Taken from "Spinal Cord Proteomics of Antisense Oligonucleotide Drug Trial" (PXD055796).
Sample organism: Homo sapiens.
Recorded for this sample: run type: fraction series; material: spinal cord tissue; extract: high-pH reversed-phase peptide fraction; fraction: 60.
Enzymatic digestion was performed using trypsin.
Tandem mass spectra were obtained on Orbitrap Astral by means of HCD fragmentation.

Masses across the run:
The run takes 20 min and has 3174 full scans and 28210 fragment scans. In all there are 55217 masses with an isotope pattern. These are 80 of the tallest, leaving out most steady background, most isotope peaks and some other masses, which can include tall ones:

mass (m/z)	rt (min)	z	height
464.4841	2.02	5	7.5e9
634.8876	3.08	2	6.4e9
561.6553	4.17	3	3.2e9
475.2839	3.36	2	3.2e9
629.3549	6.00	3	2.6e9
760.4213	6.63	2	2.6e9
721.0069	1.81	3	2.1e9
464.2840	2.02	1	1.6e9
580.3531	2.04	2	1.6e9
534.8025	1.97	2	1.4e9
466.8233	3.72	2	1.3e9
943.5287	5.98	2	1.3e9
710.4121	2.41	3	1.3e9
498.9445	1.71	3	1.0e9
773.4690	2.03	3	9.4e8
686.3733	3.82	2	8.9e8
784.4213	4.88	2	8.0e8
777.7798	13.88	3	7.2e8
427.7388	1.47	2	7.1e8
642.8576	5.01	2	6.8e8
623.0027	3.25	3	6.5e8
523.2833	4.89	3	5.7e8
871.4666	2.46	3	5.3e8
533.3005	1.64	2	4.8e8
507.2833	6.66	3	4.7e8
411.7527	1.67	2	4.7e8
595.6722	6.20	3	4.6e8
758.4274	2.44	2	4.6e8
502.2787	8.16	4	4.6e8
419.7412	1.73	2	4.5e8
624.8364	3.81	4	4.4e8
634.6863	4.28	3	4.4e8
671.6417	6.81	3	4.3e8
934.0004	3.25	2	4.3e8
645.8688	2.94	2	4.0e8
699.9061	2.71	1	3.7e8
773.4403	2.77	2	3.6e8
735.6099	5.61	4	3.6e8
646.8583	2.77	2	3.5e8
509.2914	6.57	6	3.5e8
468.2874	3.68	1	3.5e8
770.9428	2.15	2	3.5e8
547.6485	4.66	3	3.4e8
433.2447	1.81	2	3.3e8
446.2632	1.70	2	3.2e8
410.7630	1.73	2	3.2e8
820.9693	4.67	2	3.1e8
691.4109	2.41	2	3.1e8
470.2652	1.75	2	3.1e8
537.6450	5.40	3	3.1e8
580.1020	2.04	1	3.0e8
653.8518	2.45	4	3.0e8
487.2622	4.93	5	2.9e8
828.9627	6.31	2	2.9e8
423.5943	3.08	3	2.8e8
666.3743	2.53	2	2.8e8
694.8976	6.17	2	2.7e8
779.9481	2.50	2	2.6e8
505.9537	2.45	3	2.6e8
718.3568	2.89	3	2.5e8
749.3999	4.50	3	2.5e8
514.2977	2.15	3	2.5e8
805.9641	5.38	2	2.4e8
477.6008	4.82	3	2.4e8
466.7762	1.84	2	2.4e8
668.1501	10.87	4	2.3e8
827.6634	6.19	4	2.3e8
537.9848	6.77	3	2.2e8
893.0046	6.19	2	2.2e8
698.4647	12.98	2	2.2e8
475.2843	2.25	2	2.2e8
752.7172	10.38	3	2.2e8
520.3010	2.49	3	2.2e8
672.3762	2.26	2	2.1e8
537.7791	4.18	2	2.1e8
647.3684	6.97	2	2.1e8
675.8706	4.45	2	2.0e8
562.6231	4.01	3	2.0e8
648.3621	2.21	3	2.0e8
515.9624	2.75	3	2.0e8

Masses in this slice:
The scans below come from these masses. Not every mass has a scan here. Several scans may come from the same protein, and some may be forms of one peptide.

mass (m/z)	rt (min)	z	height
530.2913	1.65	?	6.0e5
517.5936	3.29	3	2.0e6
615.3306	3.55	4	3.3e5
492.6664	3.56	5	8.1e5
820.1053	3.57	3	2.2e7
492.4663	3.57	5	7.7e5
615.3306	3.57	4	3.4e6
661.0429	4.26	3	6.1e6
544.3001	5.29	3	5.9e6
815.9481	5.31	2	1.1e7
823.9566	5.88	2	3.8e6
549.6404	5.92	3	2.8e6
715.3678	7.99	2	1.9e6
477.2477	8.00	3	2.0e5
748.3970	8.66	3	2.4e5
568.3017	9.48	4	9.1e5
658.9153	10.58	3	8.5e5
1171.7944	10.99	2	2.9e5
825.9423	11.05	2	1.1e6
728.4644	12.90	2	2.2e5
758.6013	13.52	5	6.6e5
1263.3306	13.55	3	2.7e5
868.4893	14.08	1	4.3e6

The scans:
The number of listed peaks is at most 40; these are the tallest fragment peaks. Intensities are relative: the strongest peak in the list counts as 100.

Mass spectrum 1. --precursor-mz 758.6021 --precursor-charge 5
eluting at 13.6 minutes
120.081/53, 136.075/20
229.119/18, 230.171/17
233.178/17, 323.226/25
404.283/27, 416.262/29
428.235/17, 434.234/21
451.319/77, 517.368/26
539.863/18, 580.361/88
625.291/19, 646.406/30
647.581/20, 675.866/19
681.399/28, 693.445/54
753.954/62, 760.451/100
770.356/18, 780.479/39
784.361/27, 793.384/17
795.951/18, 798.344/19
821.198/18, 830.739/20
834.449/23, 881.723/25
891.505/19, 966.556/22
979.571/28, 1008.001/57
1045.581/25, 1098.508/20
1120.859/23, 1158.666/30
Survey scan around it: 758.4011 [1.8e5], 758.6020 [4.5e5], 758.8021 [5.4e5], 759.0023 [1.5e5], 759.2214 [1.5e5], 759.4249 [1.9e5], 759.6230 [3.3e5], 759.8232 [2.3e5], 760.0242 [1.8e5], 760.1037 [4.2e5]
Top hit: (tmtpro)-VLENVEGLPSPGSQAAEDLQQDINAQSLEK(tmtpro) with an M+1 precursor, fairly confident, 90%
Annotation: 760.45 (b4+) | 580.36 (y2+) | 451.32 (y1+) | 693.45 (y3+) | 780.48 (y4+) | 646.41 (b3+) | 1158.67 (b8+) | 979.57 (y6+) | 404.28 (b1+) | 517.37 (b2+) | 1045.58 (b7+) | 891.51 (y5-NH3+) | 229.12 (int. VE)

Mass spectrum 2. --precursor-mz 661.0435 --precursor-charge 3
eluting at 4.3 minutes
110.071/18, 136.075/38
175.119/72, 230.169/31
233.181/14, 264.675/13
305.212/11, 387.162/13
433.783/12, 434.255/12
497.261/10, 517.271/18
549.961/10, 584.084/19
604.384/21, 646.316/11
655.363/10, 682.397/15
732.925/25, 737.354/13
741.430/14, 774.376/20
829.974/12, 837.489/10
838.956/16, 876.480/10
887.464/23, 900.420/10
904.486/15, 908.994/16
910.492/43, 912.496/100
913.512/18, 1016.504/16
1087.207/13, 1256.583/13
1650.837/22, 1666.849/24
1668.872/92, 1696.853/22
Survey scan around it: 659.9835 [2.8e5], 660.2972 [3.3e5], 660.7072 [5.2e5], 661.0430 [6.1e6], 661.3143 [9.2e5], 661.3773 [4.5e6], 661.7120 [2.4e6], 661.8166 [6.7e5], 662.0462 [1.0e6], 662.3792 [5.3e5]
Top hit: (tmtpro)-EK(tmtpro)VELQELNDR, confident, 99%
Annotation: 175.12 (y1+) | 732.93 (b7++) | 887.46 (y7+) | 604.38 (b5++) | 774.38 (y6+) | 517.27 (y4+) | 1016.50 (y8+) | 387.16 (y3-NH3+) | 434.26 (b1+) | 433.78 (b2++) | 305.21 (tag ion) | 646.32 (y5+) | 655.36 (prec-NH3+++) | 837.49 (b9-H2O++)

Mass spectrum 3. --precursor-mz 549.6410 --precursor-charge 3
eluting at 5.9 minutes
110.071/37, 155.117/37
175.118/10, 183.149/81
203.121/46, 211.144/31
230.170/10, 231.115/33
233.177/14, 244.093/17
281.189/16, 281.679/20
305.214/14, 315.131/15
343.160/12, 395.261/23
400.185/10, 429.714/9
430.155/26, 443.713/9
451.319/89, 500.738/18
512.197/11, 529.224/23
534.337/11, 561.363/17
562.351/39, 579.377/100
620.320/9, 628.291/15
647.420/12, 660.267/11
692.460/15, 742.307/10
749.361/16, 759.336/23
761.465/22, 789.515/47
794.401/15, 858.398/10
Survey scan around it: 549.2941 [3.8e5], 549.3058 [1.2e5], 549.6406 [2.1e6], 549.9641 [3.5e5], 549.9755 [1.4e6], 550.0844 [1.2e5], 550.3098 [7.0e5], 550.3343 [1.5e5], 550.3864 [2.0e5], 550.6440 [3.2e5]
Top hit: VMVDANEVPIQK(tmtpro), confident, 99%
Annotation: 579.38 (y2+) | 451.32 (y1+) | 183.15 (int. PI-CO) | 789.52 (y4+) | 203.12 (a2+) | 562.35 (y2-NH3+) | 231.12 (b2+) | 211.14 (int. PI) | 430.16 (int. DANE) | 759.34 (b7+) | 395.26 (y4++) | 281.68 (y2-NH3++) | 244.09 (int. NE) | 561.36 (y2-H2O+) | 692.46 (y3+) | 315.13 (int. ANE) | 305.21 (tag ion) | 343.16 (int. NEV) | 400.19 (int. VDAN) | 742.31 (b7-NH3+) | 858.40 (b8+)

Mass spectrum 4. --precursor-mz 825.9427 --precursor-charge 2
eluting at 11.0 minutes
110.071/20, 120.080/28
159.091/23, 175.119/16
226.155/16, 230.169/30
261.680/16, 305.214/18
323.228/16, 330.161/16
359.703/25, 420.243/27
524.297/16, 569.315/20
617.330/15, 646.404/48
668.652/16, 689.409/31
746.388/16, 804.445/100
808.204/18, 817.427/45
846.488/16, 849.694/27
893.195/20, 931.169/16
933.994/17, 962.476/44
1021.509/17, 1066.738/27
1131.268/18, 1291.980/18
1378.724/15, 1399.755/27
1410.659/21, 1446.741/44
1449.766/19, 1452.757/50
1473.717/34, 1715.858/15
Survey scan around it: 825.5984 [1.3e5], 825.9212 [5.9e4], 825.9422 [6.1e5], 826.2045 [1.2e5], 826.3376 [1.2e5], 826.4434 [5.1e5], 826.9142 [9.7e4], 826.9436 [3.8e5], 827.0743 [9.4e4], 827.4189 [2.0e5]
Top hit: (tmtpro)-DNLAEDIMRLR with an M+1 precursor, doubtful, 20%; (tmtpro)-DSQRELAEELR with an M+1 precursor, doubtful, 5%; other, leaning, 75%
More than one peptide fits the precursor and some of the fragments.
Annotation under the best match: 962.48 (b6+) | 420.24 (b1+) | 305.21 (tag ion) | 175.12 (y1+)

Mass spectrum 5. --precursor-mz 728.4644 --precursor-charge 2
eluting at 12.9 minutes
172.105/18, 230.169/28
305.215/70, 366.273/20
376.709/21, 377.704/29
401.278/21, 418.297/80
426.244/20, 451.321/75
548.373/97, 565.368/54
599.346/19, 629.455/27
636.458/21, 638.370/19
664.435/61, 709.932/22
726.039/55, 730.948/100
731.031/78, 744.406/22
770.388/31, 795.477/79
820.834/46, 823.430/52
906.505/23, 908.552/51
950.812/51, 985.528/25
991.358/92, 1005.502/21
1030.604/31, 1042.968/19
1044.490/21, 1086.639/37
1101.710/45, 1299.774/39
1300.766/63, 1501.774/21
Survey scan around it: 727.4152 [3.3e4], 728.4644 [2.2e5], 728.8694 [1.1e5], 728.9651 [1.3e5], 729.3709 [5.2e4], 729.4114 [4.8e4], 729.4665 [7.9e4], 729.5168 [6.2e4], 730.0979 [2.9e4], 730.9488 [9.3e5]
Top hit: (tmtpro)-IFVMIPK(tmtpro), confident, 99%
Annotation: 548.37 (y2+) | 418.30 (b1+) | 795.48 (b4+) | 451.32 (y1+) | 305.22 (tag ion) | 664.44 (b3+) | 565.37 (b2+)

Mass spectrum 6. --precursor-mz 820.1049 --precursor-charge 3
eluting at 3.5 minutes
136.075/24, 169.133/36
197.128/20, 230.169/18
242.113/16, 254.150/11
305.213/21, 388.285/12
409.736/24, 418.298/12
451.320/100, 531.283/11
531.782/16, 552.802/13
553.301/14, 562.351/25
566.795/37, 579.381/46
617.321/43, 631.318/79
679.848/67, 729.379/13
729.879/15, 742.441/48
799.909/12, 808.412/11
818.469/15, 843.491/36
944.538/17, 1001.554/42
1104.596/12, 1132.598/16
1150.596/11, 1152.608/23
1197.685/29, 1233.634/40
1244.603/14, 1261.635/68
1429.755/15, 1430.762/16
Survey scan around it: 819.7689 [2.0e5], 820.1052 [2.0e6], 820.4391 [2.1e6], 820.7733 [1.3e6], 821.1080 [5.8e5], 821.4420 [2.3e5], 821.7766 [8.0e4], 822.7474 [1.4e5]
Top hit: (tmtpro)-LREDENAEPVGTTYQK(tmtpro), confident, 99%
Annotation: 451.32 (y1+) | 631.32 (b8++) | 1261.64 (b8+) | 679.85 (b9++) | 742.44 (y3+) | 579.38 (y2+) | 1001.55 (y6+) | 1233.63 (a8+) | 566.80 (b7++) | 169.13 (int. PV-CO) | 843.49 (y4+) | 1197.69 (y8+) | 562.35 (y2-NH3+) | 409.74 (b4++) | 136.08 (Y immonium) | 305.21 (tag ion) | 197.13 (int. PV) | 944.54 (y5+) | 1132.60 (b7+) | 729.88 (b10++ isotope) | 818.47 (b4+) | 1244.60 (b8-NH3+) | 729.38 (b10++) | 418.30 (b1+) | 1104.60 (a7+) | 799.91 (b12-NH3++) | 531.28 (b6++) | 254.15 (int. PVG) | 808.41 (b12++)

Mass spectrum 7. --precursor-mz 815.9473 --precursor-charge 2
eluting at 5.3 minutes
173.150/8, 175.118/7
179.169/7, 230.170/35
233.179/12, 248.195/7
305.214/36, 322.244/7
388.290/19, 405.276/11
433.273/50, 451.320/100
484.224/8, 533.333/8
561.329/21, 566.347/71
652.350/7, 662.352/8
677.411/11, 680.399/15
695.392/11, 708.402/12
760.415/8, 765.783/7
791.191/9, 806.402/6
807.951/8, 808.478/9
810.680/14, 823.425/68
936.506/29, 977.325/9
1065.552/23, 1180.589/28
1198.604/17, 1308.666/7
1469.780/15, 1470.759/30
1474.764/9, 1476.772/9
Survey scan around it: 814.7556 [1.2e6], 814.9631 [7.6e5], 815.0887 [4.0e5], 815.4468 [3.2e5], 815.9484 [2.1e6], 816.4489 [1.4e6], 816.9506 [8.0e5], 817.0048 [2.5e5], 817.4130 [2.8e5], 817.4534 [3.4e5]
Top hit: (tmtpro)-QQFDLEN(deam)K(tmtpro), confident, 99%
Annotation: 451.32 (y1+) | 566.35 (y2+) | 823.43 (b4+) | 433.27 (b1+) | 305.21 (tag ion) | 936.51 (b5+) | 1180.59 (b7+) | 1065.55 (b6+) | 561.33 (b2+) | 1198.60 (y7+) | 680.40 (a3+) | 708.40 (b3+) | 405.28 (a1+) | 695.39 (y3+) | 808.48 (y4+) | 533.33 (a2+) | 806.40 (b4-NH3+)

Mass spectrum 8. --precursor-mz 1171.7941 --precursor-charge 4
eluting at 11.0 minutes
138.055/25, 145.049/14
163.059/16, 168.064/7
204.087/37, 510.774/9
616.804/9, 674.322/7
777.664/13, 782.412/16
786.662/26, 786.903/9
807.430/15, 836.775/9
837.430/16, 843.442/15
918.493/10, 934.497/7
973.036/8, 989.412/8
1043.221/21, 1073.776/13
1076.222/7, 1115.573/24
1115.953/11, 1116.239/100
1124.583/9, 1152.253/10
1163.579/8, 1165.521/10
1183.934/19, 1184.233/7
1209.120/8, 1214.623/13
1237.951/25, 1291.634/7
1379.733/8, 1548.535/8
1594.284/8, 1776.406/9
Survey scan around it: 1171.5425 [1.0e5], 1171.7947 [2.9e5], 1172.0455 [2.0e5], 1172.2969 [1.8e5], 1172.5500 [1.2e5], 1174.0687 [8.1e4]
Top hit: unknown

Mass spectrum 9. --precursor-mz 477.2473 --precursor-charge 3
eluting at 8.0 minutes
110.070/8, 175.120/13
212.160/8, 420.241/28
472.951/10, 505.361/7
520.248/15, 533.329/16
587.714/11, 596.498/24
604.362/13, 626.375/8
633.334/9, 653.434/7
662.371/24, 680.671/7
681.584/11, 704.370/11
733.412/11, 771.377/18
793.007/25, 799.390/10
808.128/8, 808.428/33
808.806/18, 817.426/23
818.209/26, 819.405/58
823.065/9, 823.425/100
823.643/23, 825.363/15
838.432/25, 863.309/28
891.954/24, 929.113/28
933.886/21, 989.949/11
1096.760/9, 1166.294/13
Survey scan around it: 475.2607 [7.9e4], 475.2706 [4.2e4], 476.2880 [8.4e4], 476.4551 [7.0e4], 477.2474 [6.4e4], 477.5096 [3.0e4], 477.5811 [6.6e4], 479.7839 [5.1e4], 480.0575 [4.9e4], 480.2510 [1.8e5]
Top hit: (tmtpro)-DLEALM(ox)FDR, fairly confident, 90%
Annotation: 420.24 (b1+) | 662.37 (b3+) | 533.33 (b2+) | 175.12 (y1+) | 733.41 (b4+) | 633.33 (y5-CH4SO+)

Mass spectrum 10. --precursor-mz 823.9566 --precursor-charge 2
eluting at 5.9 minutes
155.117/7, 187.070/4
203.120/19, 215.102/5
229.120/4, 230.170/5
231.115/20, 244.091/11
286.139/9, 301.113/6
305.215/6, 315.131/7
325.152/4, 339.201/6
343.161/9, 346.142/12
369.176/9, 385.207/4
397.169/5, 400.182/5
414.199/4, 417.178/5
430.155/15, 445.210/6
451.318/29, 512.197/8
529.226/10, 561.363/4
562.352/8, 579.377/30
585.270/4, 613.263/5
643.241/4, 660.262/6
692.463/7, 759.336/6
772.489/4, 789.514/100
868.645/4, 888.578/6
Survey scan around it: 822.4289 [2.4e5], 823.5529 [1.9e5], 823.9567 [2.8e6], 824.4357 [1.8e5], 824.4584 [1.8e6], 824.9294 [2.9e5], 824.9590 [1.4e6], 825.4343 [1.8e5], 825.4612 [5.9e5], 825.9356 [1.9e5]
Same neutral mass as scan 3, at another charge and at about the same time. Recurring here: scan 3's b2+, b7+, y1+, y2+, y3+ and y4+.
Top hit: VMVDANEVPIQK(tmtpro), confident, 99%
Annotation: 789.51 (y4+) | 579.38 (y2+) | 451.32 (y1+) | 231.12 (b2+) | 203.12 (a2+) | 430.16 (int. DANE) | 346.14 (int. MVD) | 244.09 (int. NE) | 286.14 (int. VDA) | 343.16 (int. NEV) | 562.35 (y2-NH3+) | 692.46 (y3+) | 315.13 (int. ANE) | 301.11 (int. DAN) | 759.34 (b7+) | 339.20 (int. PIQ) | 305.22 (tag ion) | 445.21 (b4+) | 888.58 (y5+) | 215.10 (int. VD) | 417.18 (int. MVDA) | 613.26 (b6-NH3+) | 400.18 (int. VDAN) | 325.15 (int. NEV-H2O) | 187.07 (int. DA) | 772.49 (y4-NH3+) | 561.36 (y2-H2O+) | 414.20 (int. ANEV)

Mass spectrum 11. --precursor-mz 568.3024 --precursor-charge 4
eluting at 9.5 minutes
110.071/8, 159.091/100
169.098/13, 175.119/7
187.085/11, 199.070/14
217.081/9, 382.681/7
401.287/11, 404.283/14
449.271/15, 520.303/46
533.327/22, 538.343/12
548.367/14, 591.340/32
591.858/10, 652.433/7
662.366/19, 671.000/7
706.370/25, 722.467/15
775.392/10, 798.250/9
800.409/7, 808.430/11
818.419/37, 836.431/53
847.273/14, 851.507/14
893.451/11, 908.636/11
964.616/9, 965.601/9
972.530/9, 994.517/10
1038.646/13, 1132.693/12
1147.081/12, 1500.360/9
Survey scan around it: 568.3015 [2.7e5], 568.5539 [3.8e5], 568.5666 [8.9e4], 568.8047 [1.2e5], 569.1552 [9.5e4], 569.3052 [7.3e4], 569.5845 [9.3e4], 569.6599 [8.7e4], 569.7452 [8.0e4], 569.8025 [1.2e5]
Top hit: (tmtpro)-GSAADSEESPAIEAIHLLR, confident, 99%
Annotation: 520.30 (b3+) | 591.34 (b4+) | 706.37 (b5+) | 722.47 (y6+) | 449.27 (b2+) | 851.51 (y7+) | 538.34 (y4+) | 1132.69 (y10+) | 401.29 (y3+) | 775.39 (b6-H2O+) | 110.07 (H immonium) | 175.12 (y1+)

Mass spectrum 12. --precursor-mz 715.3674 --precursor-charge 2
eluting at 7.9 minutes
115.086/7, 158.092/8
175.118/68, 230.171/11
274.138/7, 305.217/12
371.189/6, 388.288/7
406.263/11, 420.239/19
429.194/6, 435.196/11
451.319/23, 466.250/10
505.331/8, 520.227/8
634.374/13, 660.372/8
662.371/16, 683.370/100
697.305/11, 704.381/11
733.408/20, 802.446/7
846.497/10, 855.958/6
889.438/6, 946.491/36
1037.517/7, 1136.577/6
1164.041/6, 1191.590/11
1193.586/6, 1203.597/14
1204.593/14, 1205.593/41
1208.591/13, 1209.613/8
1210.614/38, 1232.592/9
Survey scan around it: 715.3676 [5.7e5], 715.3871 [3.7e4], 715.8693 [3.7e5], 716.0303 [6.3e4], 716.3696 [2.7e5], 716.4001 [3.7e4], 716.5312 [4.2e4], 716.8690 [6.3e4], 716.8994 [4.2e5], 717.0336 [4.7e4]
Same neutral mass as scan 9, in a different charge state and at about the same time. The peaks in common include that scan's b1+, b3+, b4+ and y1+.
Top hit: (tmtpro)-DLEALM(ox)FDR, confident, 99%
Annotation: 683.37 (prec-CH4SO++) | 175.12 (y1+) | 733.41 (b4+) | 420.24 (b1+) | 662.37 (b3+) | 634.37 (a3+) | 305.22 (tag ion) | 846.50 (b5+) | 158.09 (y1-NH3+) | 505.33 (a2+)

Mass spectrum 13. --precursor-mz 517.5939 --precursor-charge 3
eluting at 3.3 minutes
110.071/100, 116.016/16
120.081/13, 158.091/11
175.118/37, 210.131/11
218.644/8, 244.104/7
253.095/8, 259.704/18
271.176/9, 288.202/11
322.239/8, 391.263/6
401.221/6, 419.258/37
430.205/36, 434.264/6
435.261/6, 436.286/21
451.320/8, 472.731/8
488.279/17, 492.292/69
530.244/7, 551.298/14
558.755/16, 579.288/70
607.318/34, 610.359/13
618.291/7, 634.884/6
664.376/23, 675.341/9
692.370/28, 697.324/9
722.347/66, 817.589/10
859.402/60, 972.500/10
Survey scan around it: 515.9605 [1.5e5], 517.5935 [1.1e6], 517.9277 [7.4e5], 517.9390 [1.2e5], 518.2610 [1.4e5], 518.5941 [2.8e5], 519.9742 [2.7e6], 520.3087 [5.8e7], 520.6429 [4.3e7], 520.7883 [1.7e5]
Top hit: (tmtpro)-NC(cam)LHDDGFLR, confident, 99%
Annotation: 110.07 (H immonium) | 579.29 (b2+) | 492.29 (y4+) | 722.35 (y6+) | 859.40 (y7+) | 175.12 (y1+) | 419.26 (b1+) | 430.21 (y7++) | 607.32 (y5+) | 692.37 (b3+) | 664.38 (a3+) | 558.76 (b7++) | 120.08 (F immonium) | 288.20 (y2+) | 158.09 (y1-NH3+) | 675.34 (b3-NH3+) | 271.18 (y2-NH3+) | 253.10 (int. HD) | 472.73 (b5++) | 530.24 (b6++) | 391.26 (a1+)

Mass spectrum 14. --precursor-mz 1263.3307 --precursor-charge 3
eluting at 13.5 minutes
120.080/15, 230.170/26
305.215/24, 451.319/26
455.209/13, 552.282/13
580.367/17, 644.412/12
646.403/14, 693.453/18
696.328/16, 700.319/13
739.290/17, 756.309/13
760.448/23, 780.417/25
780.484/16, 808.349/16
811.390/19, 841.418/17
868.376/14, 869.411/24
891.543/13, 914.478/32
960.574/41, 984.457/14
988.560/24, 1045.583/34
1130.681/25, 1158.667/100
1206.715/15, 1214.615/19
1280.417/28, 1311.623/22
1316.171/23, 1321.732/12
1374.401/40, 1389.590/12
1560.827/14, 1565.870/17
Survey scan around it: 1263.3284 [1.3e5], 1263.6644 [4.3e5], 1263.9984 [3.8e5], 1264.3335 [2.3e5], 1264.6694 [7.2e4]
Top hit: (tmtpro)-VLENVEGLPSPGSQAAEDLQQDINAQSLEK(tmtpro), fairly confident, 90%
Annotation: 1158.67 (b8+) | 1045.58 (b7+) | 451.32 (y1+) | 780.42 (y11-H2O++) | 305.22 (tag ion) | 988.56 (b6+) | 760.45 (b4+) | 1214.62 (y20-H2O++) | 693.45 (y3+) | 580.37 (y2+) | 1565.87 (b13-H2O+) | 780.48 (y4+) | 1206.72 (y8+) | 646.40 (b3+) | 1560.83 (y11-NH3+) | 1321.73 (y9+)

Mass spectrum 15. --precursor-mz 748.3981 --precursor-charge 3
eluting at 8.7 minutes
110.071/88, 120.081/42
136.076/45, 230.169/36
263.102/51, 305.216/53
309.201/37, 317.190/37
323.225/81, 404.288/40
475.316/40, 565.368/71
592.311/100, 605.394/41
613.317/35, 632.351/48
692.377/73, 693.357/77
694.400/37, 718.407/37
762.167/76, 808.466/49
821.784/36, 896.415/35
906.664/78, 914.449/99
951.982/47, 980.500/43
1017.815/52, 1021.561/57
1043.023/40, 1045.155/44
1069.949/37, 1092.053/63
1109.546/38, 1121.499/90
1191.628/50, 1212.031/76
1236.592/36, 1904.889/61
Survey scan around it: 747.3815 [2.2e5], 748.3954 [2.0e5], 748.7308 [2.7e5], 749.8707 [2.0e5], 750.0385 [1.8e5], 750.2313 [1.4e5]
Top hit: (tmtpro)-VAENFDEIVNNENK(tmtpro), confident, 99%
Annotation: 565.37 (y2+) | 1021.56 (y6+) | 305.22 (tag ion) | 632.35 (y8++) | 980.50 (b6+) | 120.08 (F immonium) | 475.32 (b2+) | 404.29 (b1+) | 1109.55 (b7+) | 694.40 (y3+) | 718.41 (b4+)

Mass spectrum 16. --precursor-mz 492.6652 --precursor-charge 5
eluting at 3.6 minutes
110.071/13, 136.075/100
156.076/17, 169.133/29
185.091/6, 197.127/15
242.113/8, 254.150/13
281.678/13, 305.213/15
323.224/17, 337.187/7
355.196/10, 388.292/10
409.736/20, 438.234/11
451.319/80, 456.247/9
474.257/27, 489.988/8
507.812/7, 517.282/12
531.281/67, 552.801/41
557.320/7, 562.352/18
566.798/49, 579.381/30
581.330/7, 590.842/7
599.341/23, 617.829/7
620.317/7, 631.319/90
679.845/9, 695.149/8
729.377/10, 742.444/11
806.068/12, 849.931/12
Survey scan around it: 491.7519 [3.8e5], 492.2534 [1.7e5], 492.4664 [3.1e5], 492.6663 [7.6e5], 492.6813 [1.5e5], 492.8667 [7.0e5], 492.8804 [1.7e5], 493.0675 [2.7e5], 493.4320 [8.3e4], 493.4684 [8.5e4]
Top hit: (tmtpro)-LREDENAEPVGTTYQK(tmtpro) with an M+1 precursor, confident, 99%
Annotation: 136.08 (Y immonium) | 631.32 (b8++) | 451.32 (y1+) | 531.28 (b6++) | 566.80 (b7++) | 579.38 (y2+) | 169.13 (int. PV-CO) | 474.26 (b5++) | 599.34 (y8++) | 409.74 (b4++) | 562.35 (y2-NH3+) | 197.13 (int. PV) | 305.21 (tag ion) | 281.68 (y2-NH3++) | 254.15 (int. PVG) | 849.93 (b13-H2O++) | 742.44 (y3+) | 729.38 (b10++) | 355.20 (int. PVGT) | 456.25 (int. PVGTT) | 679.85 (b9++)

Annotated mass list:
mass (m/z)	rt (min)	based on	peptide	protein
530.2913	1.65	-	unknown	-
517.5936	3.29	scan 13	(tmtpro)-NC(cam)LHDDGFLR	INPP4A
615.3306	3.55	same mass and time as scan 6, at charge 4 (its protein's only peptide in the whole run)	(tmtpro)-LREDENAEPVGTTYQK(tmtpro)	DBN1 (rests on one peptide)
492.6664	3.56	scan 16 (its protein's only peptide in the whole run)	(tmtpro)-LREDENAEPVGTTYQK(tmtpro) with an M+1 precursor	DBN1 (rests on one peptide)
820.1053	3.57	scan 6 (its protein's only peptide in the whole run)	(tmtpro)-LREDENAEPVGTTYQK(tmtpro)	DBN1 (rests on one peptide)
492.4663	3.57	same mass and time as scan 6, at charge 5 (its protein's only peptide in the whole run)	(tmtpro)-LREDENAEPVGTTYQK(tmtpro)	DBN1 (rests on one peptide)
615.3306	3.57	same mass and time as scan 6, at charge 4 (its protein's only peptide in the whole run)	(tmtpro)-LREDENAEPVGTTYQK(tmtpro)	DBN1 (rests on one peptide)
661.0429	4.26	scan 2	(tmtpro)-EK(tmtpro)VELQELNDR	VIM (or a close relative)
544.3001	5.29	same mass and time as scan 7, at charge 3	(tmtpro)-QQFDLEN(deam)K(tmtpro)	PGM1
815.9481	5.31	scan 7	(tmtpro)-QQFDLEN(deam)K(tmtpro)	PGM1
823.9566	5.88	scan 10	VMVDANEVPIQK(tmtpro)	GATM
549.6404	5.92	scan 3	VMVDANEVPIQK(tmtpro)	GATM
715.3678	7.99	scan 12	(tmtpro)-DLEALM(ox)FDR	PGM1
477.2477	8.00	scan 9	(tmtpro)-DLEALM(ox)FDR	PGM1
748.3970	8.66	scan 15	(tmtpro)-VAENFDEIVNNENK(tmtpro)	PDIA3
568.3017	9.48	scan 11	(tmtpro)-GSAADSEESPAIEAIHLLR	ALAD
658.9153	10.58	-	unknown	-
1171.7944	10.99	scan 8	unknown	-
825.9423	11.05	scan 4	(tmtpro)-DNLAEDIMRLR with an M+1 precursor (only a guess)	VIM, if the peptide is right
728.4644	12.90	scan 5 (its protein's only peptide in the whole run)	(tmtpro)-IFVMIPK(tmtpro)	RBM45 (rests on one peptide)
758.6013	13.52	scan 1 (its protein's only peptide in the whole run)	(tmtpro)-VLENVEGLPSPGSQAAEDLQQDINAQSLEK(tmtpro) with an M+1 precursor	PREX1 (rests on one peptide)
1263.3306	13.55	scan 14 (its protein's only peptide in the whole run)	(tmtpro)-VLENVEGLPSPGSQAAEDLQQDINAQSLEK(tmtpro)	PREX1 (rests on one peptide)
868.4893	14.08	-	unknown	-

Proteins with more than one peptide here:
- Scans 7, 9 and 12: 2 peptides of Phosphoglucomutase-1 (PGM1, P36871). These scans cover residues 173-180 and 444-452 of its 562 residues.